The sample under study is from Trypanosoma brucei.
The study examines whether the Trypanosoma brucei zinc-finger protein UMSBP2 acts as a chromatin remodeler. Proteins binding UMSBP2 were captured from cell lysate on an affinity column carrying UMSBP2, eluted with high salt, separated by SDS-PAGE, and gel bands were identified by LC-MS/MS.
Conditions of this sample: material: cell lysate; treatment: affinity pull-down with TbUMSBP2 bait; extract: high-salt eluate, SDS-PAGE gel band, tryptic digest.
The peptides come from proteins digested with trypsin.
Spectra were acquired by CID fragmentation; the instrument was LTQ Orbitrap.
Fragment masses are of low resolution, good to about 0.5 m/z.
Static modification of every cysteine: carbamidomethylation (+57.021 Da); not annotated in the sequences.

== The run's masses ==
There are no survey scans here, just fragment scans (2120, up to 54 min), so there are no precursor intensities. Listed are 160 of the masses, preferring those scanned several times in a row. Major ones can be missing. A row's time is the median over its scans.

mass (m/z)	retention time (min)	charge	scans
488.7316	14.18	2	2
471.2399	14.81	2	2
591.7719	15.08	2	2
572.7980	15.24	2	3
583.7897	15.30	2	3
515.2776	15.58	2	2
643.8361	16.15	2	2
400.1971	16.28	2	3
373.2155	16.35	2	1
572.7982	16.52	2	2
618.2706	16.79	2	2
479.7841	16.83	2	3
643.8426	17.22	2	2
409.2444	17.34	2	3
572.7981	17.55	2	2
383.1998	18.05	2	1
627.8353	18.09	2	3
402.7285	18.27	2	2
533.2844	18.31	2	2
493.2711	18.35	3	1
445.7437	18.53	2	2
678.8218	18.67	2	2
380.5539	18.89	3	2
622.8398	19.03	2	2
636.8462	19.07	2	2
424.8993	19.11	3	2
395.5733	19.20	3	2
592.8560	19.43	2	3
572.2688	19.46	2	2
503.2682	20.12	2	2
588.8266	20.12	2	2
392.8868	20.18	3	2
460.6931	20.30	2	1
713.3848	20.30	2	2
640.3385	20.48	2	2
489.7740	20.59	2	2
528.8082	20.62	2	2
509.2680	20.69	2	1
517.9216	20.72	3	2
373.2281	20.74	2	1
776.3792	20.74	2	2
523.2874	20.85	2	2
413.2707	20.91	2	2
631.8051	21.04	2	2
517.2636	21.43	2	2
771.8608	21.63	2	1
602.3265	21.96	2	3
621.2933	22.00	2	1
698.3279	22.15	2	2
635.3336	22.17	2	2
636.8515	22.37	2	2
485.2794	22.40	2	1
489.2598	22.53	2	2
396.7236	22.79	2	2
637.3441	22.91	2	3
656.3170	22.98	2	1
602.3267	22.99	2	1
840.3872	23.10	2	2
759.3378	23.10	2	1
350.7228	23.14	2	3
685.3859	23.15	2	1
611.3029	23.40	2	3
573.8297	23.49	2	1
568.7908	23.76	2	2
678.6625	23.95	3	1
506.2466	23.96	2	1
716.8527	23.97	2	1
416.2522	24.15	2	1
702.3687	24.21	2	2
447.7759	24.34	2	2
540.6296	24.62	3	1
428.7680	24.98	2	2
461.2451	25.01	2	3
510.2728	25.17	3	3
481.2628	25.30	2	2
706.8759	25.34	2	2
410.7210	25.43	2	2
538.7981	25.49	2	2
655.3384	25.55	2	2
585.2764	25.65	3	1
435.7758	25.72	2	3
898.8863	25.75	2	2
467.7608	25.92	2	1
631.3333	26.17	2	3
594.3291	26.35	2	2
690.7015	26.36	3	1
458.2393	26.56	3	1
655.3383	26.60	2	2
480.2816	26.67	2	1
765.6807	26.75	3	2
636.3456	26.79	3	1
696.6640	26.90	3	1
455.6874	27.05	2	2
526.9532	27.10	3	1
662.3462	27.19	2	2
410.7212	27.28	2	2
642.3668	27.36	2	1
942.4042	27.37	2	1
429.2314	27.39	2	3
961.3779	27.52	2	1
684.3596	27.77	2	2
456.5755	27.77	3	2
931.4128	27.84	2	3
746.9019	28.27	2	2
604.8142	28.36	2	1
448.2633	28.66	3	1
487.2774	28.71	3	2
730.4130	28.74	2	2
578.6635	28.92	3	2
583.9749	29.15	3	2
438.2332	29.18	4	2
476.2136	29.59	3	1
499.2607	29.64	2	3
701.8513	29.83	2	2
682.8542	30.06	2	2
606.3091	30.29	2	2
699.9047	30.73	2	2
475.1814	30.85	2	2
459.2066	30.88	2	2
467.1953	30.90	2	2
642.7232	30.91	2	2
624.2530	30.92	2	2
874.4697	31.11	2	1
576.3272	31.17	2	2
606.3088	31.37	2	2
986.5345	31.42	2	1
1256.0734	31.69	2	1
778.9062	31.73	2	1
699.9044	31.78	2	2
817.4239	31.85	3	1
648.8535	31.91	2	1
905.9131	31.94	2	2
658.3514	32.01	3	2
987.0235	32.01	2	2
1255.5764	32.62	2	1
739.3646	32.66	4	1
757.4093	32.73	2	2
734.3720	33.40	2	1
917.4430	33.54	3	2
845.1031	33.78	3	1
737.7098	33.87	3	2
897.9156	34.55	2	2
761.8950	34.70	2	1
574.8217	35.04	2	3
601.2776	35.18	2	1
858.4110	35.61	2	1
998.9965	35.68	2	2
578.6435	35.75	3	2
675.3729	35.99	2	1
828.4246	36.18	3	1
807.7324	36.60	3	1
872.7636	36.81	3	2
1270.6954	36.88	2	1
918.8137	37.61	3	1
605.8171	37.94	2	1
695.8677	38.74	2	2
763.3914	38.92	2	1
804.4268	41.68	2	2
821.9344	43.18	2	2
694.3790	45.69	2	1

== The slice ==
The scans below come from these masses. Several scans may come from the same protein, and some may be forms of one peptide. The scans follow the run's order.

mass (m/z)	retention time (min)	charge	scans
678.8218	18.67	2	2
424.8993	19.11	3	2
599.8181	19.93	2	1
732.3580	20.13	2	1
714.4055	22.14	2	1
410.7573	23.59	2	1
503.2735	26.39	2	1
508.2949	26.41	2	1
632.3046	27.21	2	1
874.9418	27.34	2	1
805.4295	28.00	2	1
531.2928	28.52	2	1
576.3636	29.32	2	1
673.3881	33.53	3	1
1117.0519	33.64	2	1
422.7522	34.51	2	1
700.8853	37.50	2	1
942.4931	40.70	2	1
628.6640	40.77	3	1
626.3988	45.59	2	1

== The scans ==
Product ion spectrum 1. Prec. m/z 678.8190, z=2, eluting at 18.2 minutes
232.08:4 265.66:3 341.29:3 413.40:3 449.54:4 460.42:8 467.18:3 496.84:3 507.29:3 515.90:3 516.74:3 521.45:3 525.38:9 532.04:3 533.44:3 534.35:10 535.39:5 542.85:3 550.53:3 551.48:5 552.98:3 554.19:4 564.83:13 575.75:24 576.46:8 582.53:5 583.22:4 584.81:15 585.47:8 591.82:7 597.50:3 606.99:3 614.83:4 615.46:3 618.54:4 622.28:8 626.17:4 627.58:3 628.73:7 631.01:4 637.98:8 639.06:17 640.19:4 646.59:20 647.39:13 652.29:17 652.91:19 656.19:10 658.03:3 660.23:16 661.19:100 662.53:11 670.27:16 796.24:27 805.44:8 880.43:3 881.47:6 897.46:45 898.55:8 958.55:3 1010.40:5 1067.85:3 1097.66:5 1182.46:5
Peptide call: STTGLTNM[Oxidation]M[Oxidation]NVR 0.99
Peak assignments: b5 = 460.42 | y9-H2O++ = 525.38 | y9++ = 534.35 | y10++ = 584.81 | y6 = 796.24 | b8-NH3 = 805.44 | y7-NH3 = 880.43 | y7 = 897.46 | y7 iso1 = 898.55 | y8 = 1010.40 | b11 = 1182.46

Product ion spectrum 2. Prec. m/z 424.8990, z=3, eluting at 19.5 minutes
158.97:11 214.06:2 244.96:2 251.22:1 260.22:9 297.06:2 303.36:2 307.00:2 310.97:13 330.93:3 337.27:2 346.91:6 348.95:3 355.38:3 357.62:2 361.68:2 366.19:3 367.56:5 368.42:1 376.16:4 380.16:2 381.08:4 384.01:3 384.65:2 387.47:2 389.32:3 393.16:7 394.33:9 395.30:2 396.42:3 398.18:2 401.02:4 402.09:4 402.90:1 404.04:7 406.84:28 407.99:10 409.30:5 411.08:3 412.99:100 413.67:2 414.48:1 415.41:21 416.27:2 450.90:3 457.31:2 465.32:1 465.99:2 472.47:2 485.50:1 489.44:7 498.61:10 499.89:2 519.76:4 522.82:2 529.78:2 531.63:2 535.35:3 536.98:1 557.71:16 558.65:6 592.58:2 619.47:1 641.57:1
Peptide call: unidentified

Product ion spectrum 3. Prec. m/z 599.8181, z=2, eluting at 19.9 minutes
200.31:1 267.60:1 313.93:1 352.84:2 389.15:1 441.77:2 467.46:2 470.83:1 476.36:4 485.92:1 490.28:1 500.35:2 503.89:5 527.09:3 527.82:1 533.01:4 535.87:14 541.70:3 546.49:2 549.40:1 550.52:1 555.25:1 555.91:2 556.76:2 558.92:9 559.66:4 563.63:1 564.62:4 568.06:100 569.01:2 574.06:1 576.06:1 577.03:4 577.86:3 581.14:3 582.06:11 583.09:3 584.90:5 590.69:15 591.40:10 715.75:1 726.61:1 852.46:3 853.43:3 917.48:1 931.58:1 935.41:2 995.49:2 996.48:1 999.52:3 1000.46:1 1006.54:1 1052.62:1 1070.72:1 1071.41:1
Peptide call: none found

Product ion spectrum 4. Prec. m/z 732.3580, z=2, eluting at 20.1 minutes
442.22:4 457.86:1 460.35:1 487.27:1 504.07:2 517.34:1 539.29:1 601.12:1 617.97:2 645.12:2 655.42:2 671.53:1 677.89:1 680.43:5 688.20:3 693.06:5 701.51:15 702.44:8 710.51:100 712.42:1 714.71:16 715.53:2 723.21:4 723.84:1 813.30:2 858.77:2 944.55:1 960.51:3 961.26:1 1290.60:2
Peptide call: not identified

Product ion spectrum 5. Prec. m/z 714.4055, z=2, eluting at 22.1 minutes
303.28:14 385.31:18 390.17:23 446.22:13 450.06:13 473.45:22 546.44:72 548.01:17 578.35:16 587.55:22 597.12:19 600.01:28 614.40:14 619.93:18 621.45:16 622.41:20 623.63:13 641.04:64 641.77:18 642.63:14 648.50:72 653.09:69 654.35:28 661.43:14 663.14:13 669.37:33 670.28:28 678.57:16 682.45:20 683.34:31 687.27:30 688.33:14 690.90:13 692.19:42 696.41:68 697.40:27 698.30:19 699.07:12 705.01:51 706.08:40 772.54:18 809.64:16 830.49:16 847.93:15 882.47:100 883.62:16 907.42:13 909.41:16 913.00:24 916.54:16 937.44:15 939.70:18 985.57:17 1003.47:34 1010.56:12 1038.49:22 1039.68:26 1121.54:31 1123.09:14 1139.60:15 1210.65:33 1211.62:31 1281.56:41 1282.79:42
Peptide call: AIAAGLRNDGVTAAK 0.99
Peak assignments: y4 = 390.17 | y6 = 546.44 | y13++ = 622.41 | y7 = 661.43 | precursor-H2O++ = 705.01 | b9 = 882.47 | b9 iso1 = 883.62 | b11 = 1038.49 | b12-H2O = 1121.54 | b12 = 1139.60 | b13 = 1210.65 | b13 iso1 = 1211.62 | b14 = 1281.56

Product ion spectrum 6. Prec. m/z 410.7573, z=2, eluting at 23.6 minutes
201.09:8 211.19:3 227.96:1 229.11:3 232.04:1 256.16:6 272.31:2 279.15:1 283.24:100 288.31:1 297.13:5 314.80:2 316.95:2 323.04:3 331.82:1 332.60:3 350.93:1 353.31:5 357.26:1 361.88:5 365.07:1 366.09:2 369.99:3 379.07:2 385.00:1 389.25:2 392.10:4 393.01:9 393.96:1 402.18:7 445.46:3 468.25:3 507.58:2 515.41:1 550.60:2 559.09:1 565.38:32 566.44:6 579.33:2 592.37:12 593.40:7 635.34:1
Peptide call: VGVPPVPR 0.95
Peak assignments: b3 = 256.16 | y5++ = 283.24 | y4 = 468.25 | y5 = 565.38 | y5 iso1 = 566.44

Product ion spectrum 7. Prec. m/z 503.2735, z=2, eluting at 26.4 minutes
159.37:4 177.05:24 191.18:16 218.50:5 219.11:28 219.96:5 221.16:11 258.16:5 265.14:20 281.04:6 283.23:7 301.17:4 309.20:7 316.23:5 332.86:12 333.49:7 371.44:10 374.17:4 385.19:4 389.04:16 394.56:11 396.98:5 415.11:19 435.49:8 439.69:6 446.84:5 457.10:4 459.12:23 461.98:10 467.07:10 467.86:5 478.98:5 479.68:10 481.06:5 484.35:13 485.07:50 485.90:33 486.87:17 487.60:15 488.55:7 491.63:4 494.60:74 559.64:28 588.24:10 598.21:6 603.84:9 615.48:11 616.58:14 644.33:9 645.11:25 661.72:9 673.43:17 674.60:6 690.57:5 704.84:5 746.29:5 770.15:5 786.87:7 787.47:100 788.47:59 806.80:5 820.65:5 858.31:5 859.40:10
Peptide call: FANGELNIK 0.99
Peak assignments: a2 = 191.18 | b2 = 219.11 | b3-NH3 = 316.23 | y3 = 374.17 | y7++ = 394.56 | precursor-H2O++ = 494.60 | y5 = 616.58 | y6 = 673.43 | y6 iso1 = 674.60 | b7 = 746.29 | y7 = 787.47 | y7 iso1 = 788.47 | b8 = 859.40

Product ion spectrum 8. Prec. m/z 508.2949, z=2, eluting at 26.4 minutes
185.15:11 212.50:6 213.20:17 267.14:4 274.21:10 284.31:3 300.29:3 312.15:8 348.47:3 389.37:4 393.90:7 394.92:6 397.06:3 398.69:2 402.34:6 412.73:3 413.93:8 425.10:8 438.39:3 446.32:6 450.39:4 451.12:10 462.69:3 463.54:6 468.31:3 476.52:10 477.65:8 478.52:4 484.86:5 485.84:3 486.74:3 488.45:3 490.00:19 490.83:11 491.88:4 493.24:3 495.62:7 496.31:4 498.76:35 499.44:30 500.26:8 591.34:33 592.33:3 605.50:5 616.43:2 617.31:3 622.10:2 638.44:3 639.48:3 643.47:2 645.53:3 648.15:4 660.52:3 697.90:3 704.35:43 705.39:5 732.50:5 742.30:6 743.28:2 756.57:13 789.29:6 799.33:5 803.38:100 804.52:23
Peptide call: VIVIDSDVR 0.99
Peak assignments: a2 = 185.15 | b2 = 213.20 | y2 = 274.21 | a3 = 284.31 | b3 = 312.15 | b4 = 425.10 | y4 = 476.52 | precursor-H2O++ = 499.44 | y5 = 591.34 | y5 iso1 = 592.33 | y6 = 704.35 | y6 iso1 = 705.39 | b7 = 742.30 | b7 iso1 = 743.28 | y7 = 803.38 | y7 iso1 = 804.52

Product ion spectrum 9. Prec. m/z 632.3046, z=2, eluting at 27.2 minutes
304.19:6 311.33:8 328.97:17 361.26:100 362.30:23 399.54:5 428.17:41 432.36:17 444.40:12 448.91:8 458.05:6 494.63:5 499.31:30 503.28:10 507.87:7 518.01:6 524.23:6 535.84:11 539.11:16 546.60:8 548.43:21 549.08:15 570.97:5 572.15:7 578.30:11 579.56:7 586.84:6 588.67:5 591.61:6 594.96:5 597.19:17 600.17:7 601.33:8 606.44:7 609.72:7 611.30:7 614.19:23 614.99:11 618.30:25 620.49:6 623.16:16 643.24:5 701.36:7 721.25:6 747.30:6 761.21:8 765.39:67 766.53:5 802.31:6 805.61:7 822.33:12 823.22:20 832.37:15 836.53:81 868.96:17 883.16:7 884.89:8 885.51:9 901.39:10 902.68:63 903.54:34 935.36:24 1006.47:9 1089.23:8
Peptide call: DAAAVAFDAAGER 0.99
Peak assignments: y2 = 304.19 | b4-H2O = 311.33 | b4 = 328.97 | y3 = 361.26 | y3 iso1 = 362.30 | b5 = 428.17 | y4 = 432.36 | b6 = 499.31 | y5 = 503.28 | y6-H2O = 600.17 | y6-NH3 = 601.33 | y6 = 618.30 | precursor-H2O++ = 623.16 | y7-H2O = 747.30 | b8 = 761.21 | y7 = 765.39 | y7 iso1 = 766.53 | b9 = 832.37 | y8 = 836.53 | b10-H2O = 885.51 | y9 = 935.36 | y10 = 1006.47

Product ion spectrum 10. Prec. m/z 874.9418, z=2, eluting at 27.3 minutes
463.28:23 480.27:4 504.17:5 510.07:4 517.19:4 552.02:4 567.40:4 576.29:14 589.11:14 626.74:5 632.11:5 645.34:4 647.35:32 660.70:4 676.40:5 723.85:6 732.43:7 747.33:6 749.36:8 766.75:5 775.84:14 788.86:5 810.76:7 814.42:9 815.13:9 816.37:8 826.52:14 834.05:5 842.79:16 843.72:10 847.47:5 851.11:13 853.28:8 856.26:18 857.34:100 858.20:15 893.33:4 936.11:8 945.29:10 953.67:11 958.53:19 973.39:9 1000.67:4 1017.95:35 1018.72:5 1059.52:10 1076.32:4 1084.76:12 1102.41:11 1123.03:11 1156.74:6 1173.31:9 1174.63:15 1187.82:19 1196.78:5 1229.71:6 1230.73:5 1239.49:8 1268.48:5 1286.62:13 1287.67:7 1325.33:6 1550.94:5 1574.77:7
Peptide call: VVSM[Oxidation]EQTTPIALGCAR 0.99
Peak assignments: y4 = 463.28 | y5 = 576.29 | y6 = 647.35 | y13++ = 732.43 | y14++ = 775.84 | y8 = 857.34 | y8 iso1 = 858.20 | y9 = 958.53 | y10 = 1059.52 | b10 = 1102.41 | b12 = 1286.62 | b12 iso1 = 1287.67 | b15 = 1574.77

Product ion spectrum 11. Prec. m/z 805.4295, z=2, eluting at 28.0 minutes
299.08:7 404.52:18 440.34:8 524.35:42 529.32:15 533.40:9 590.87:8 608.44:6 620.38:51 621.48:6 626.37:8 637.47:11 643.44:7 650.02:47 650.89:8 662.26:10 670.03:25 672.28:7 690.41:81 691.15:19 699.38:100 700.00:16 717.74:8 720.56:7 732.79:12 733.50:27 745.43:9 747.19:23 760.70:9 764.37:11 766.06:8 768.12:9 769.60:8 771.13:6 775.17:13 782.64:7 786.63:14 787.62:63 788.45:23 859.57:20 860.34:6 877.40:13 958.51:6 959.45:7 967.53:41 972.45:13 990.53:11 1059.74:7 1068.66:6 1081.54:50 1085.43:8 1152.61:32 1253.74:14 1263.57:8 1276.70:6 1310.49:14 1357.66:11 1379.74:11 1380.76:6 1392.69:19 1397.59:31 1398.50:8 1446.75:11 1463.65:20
Peptide call: VISGTANYALSESVAK 0.99
Peak assignments: y3-H2O = 299.08 | b5-H2O = 440.34 | b6 = 529.32 | y5 = 533.40 | y6 = 620.38 | y6 iso1 = 621.48 | b7-NH3 = 626.37 | b7 = 643.44 | y14-H2O++ = 690.41 | y14++ = 699.38 | y7 = 733.50 | b9-H2O = 859.57 | b9 = 877.40 | y9 = 967.53 | b10-H2O = 972.45 | b10 = 990.53 | b11-H2O = 1059.74 | y10 = 1081.54 | y11 = 1152.61 | y12 = 1253.74 | b13-NH3 = 1276.70 | y13 = 1310.49 | y14-H2O = 1379.74 | b14 = 1392.69 | y14 = 1397.59 | y14 iso1 = 1398.50 | b15-NH3 = 1446.75 | b15 = 1463.65

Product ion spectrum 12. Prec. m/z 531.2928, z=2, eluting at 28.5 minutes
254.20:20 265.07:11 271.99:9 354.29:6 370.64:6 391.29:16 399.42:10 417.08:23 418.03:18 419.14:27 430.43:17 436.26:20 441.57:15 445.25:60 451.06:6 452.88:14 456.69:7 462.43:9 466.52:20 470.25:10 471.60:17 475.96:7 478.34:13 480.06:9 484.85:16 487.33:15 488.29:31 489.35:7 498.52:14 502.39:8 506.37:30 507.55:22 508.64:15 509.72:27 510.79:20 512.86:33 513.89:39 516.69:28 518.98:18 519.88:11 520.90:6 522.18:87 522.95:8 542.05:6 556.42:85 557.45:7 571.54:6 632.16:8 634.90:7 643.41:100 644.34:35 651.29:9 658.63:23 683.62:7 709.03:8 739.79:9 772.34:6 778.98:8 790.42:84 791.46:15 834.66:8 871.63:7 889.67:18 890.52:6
Peptide call: ATVFSPGNLR 0.90
Peak assignments: b3-H2O = 254.20 | a4 = 391.29 | b4 = 419.14 | y8++ = 445.25 | b5-H2O = 488.29 | b5-H2O iso1 = 489.35 | b5 = 506.37 | precursor-H2O++ = 522.18 | y5 = 556.42 | y5 iso1 = 557.45 | y6 = 643.41 | y6 iso1 = 644.34 | y7-H2O = 772.34 | y7 = 790.42 | y7 iso1 = 791.46 | y8-H2O = 871.63 | y8 = 889.67 | y8 iso1 = 890.52

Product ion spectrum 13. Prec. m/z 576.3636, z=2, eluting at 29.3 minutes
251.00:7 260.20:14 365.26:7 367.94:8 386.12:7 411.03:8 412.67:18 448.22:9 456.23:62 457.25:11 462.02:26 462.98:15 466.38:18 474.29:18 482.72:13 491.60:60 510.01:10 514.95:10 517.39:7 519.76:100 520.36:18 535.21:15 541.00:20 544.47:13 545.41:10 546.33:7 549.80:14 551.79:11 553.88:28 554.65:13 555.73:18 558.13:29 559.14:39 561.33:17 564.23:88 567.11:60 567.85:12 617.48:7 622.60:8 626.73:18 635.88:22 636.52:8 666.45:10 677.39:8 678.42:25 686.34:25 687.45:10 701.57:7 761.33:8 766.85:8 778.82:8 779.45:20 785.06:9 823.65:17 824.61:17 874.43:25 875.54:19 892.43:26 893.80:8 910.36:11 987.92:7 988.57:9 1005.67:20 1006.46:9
Peptide call: IGASHIVTILK 0.99
Peak assignments: y2 = 260.20 | b5-H2O = 448.22 | y8++ or y4-H2O = 456.23 | b5 = 466.38 | y4 = 474.29 | y9++ = 491.60 | y10++ = 519.76 | b6-H2O = 561.33 | precursor-H2O++ = 567.11 | b7 = 678.42 | y6 = 686.34 | y6 iso1 = 687.45 | b8 = 779.45 | y7 = 823.65 | b9-H2O = 874.43 | b9 = 892.43 | b10 = 1005.67

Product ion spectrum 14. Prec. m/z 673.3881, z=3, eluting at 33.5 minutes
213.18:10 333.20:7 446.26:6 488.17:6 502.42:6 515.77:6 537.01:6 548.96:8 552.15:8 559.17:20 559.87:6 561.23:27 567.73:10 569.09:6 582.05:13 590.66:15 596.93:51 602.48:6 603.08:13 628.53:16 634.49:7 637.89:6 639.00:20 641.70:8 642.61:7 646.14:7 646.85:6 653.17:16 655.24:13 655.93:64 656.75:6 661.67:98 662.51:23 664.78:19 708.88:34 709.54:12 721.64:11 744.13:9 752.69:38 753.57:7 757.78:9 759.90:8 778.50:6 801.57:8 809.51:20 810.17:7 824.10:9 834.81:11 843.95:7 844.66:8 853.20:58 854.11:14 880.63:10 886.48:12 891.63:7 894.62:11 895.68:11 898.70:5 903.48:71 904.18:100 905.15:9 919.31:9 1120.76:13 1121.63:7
Peptide call: VLTSNSAPQPHTILLLGTR 0.99
Peak assignments: b2 = 213.18 | y3 = 333.20 | y4 = 446.26 | y5 = 559.17 | y10++ = 561.23 | y16+++ = 569.09 | b7-H2O or y6-NH3 = 655.24 | y13++ = 708.88 | y14++ = 752.69 | y15++ = 809.51 | y16++ = 853.20 | y8 = 886.48 | y17-H2O++ = 894.62 | y17++ = 903.48 | y10 = 1120.76 | y10 iso1 = 1121.63

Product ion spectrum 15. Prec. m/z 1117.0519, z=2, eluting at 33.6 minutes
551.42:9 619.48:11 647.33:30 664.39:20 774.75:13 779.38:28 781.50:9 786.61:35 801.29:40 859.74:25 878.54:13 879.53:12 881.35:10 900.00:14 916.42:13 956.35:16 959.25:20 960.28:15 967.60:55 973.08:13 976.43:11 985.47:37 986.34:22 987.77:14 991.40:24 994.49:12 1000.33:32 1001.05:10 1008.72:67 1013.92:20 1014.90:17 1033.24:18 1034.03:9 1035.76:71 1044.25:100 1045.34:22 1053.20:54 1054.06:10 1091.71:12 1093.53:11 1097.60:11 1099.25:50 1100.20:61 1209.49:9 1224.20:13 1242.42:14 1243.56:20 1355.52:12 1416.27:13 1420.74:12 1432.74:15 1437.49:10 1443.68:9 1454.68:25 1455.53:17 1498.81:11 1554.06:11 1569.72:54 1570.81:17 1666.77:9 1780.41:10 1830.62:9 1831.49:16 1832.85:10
Peptide call: unknown

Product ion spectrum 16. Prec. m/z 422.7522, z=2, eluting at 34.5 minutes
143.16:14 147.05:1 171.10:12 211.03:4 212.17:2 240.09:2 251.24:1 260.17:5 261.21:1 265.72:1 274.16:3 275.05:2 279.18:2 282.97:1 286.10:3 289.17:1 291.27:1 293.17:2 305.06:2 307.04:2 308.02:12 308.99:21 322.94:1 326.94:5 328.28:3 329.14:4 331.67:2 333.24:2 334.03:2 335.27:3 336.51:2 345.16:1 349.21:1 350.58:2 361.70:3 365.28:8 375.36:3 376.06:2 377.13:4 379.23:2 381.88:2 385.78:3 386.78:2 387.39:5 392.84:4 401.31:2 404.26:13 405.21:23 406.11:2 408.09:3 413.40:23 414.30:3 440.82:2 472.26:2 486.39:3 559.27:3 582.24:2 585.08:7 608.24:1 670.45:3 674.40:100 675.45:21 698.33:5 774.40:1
Peptide call: AVDWLLK 0.98
Peak assignments: a2 = 143.16 | b2 = 171.10 | y2 = 260.17 | b3 = 286.10 | y6++ = 387.39 | y4 = 559.27 | y5 = 674.40 | y5 iso1 = 675.45 | b6 = 698.33

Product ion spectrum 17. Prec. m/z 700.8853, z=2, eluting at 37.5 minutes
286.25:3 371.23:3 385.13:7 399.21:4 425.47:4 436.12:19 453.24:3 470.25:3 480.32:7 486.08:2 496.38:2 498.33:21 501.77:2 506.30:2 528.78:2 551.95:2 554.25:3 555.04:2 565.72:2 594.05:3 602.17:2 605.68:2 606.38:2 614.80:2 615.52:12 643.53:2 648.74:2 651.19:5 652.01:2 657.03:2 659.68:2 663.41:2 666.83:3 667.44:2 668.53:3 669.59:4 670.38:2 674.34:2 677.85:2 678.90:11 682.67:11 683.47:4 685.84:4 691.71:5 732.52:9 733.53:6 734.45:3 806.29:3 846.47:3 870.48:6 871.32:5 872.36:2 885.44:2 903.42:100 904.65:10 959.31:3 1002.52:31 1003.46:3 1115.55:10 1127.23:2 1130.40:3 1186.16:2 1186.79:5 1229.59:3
Peptide call: ITAIVPYFAYSR 0.99
Peak assignments: b3 = 286.25 | a4 = 371.23 | b4 = 399.21 | a5 = 470.25 | b5-H2O = 480.32 | b5 = 498.33 | y7-H2O = 885.44 | y7 = 903.42 | y8 = 1002.52 | y8 iso1 = 1003.46 | y9 = 1115.55

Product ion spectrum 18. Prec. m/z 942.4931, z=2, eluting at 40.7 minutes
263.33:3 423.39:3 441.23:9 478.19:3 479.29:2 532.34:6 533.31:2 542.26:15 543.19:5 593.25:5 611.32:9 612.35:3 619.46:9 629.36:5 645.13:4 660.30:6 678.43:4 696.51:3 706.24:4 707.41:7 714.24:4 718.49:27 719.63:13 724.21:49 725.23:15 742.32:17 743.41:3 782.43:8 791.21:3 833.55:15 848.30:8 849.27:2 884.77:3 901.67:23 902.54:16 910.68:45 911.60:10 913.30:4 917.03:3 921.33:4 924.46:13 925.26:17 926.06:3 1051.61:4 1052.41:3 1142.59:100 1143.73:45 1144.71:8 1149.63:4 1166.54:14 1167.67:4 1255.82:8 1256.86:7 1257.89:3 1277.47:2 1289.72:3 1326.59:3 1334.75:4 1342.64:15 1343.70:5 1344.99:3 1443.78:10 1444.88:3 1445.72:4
Peptide call: [Acetyl]-M[Oxidation]NHTSIPVIDVSPLFR 0.99
Peak assignments: b3 = 441.23 | y4 = 532.34 | y4 iso1 = 533.31 | b4 = 542.26 | b4 iso1 = 543.19 | b5-H2O = 611.32 | y5 = 619.46 | b5 = 629.36 | y6 = 718.49 | y6 iso1 = 719.63 | b6 = 742.32 | b6 iso1 = 743.41 | y14++ = 791.21 | y7 = 833.55 | y15++ = 848.30 | b9 = 1051.61 | y10 = 1142.59 | y10 iso1 = 1143.73 | b10-NH3 = 1149.63 | b10 = 1166.54 | b10 iso1 = 1167.67 | y11 = 1255.82 | y11 iso1 = 1256.86 | b12-H2O = 1334.75 | y12 = 1342.64 | y12 iso1 = 1343.70 | y13 = 1443.78 | y13 iso1 = 1444.88

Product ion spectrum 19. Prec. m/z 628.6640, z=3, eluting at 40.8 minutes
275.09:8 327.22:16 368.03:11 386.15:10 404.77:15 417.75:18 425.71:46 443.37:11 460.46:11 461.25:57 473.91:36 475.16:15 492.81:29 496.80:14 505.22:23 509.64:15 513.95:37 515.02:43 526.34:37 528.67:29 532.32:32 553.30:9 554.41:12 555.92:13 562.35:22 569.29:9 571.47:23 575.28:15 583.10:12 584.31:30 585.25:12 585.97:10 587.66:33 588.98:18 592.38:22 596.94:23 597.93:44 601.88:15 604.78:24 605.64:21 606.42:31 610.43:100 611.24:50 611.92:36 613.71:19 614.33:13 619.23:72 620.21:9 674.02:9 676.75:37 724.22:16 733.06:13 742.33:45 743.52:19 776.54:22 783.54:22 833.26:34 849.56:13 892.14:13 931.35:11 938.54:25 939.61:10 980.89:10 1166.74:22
Same neutral mass as scan 18, in a different charge state and at about the same time. Shared peaks include scan 18's b6, b10, y4, y5 and y7.
Peptide call: [Acetyl]-M[Oxidation]NHTSIPVIDVSPLFR 0.90
Peak assignments: y8++ = 473.91 | b9++ = 526.34 | y4 = 532.32 | y5 = 619.23 | y5 iso1 = 620.21 | b12++ = 676.75 | b6-H2O = 724.22 | b6 = 742.33 | b6 iso1 = 743.52 | y7 = 833.26 | b8 = 938.54 | b8 iso1 = 939.61 | b10 = 1166.74

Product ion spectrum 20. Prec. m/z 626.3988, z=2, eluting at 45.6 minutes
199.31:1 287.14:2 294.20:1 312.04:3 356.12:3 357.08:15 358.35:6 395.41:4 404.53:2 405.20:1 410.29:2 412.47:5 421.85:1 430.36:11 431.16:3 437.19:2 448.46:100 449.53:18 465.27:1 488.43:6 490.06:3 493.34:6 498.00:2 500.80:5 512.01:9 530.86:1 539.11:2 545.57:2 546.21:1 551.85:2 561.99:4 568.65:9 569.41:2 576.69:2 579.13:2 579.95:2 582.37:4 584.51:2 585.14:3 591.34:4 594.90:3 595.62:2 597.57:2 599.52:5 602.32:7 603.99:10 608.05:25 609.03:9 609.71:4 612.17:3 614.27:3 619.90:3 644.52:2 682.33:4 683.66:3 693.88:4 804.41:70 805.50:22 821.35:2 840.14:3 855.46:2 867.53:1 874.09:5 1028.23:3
Peptide call: no peptide assigned

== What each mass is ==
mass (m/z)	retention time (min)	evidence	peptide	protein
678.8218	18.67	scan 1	STTGLTNM[Oxidation]M[Oxidation]NVR	1F7.270
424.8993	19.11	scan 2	not assigned	-
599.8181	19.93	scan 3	not assigned	-
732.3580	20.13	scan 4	not assigned	-
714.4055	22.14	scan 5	AIAAGLRNDGVTAAK	1F7.270
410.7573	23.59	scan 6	VGVPPVPR	Uncharacterized protein (Q38AA8)
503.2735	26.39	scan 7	FANGELNIK	ribose-phosphate diphosphokinase (Q386K8)
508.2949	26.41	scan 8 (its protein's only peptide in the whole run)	VIVIDSDVR	Mitochondrial import inner membrane translocase subunit TIM50 (Q38EW0) (rests on one peptide)
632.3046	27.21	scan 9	DAAAVAFDAAGER	Uncharacterized protein (Q38AA8)
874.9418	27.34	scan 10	VVSM[Oxidation]EQTTPIALGCAR	1F7.270
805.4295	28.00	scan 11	VISGTANYALSESVAK	ribose-phosphate diphosphokinase (Q386K8)
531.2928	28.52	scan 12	ATVFSPGNLR	1F7.270
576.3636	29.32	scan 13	IGASHIVTILK	ribose-phosphate diphosphokinase (Q386K8)
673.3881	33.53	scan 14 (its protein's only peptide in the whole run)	VLTSNSAPQPHTILLLGTR	Aminopeptidase, putative (Q386R3) (rests on one peptide)
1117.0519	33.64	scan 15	not assigned	-
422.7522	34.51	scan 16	AVDWLLK	Tb07.30D13.200
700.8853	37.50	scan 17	ITAIVPYFAYSR	ribose-phosphate diphosphokinase (Q386K8)
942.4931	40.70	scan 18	[Acetyl]-M[Oxidation]NHTSIPVIDVSPLFR	Tb07.30D13.200
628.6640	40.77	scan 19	[Acetyl]-M[Oxidation]NHTSIPVIDVSPLFR	Tb07.30D13.200
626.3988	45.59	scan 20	not assigned	-

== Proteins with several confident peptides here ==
- Scans 1, 5, 10 and 12: 4 peptides of fructose-bisphosphatase (1F7.270, Q586C9). These scans cover residues 38-52, 206-215 and 290-317 of its 332 residues.
- Scans 6 and 9: 2 peptides of Uncharacterized protein (Tb10.6k15.1900, Q38AA8). These scans cover residues 210-230 of its 366 residues.
- Scans 7, 11, 13 and 17: 4 peptides of ribose-phosphate diphosphokinase (Tb11.02.0530, Q386K8). These scans cover residues 124-139, 153-161, 207-218 and 309-319 of its 441 residues.
- Scans 16, 18 and 19: 2 peptides of Iron/ascorbate oxidoreductase family protein, putative (Tb07.30D13.200, Q57TY7). These scans cover residues 1-16 and 301-307 of its 320 residues.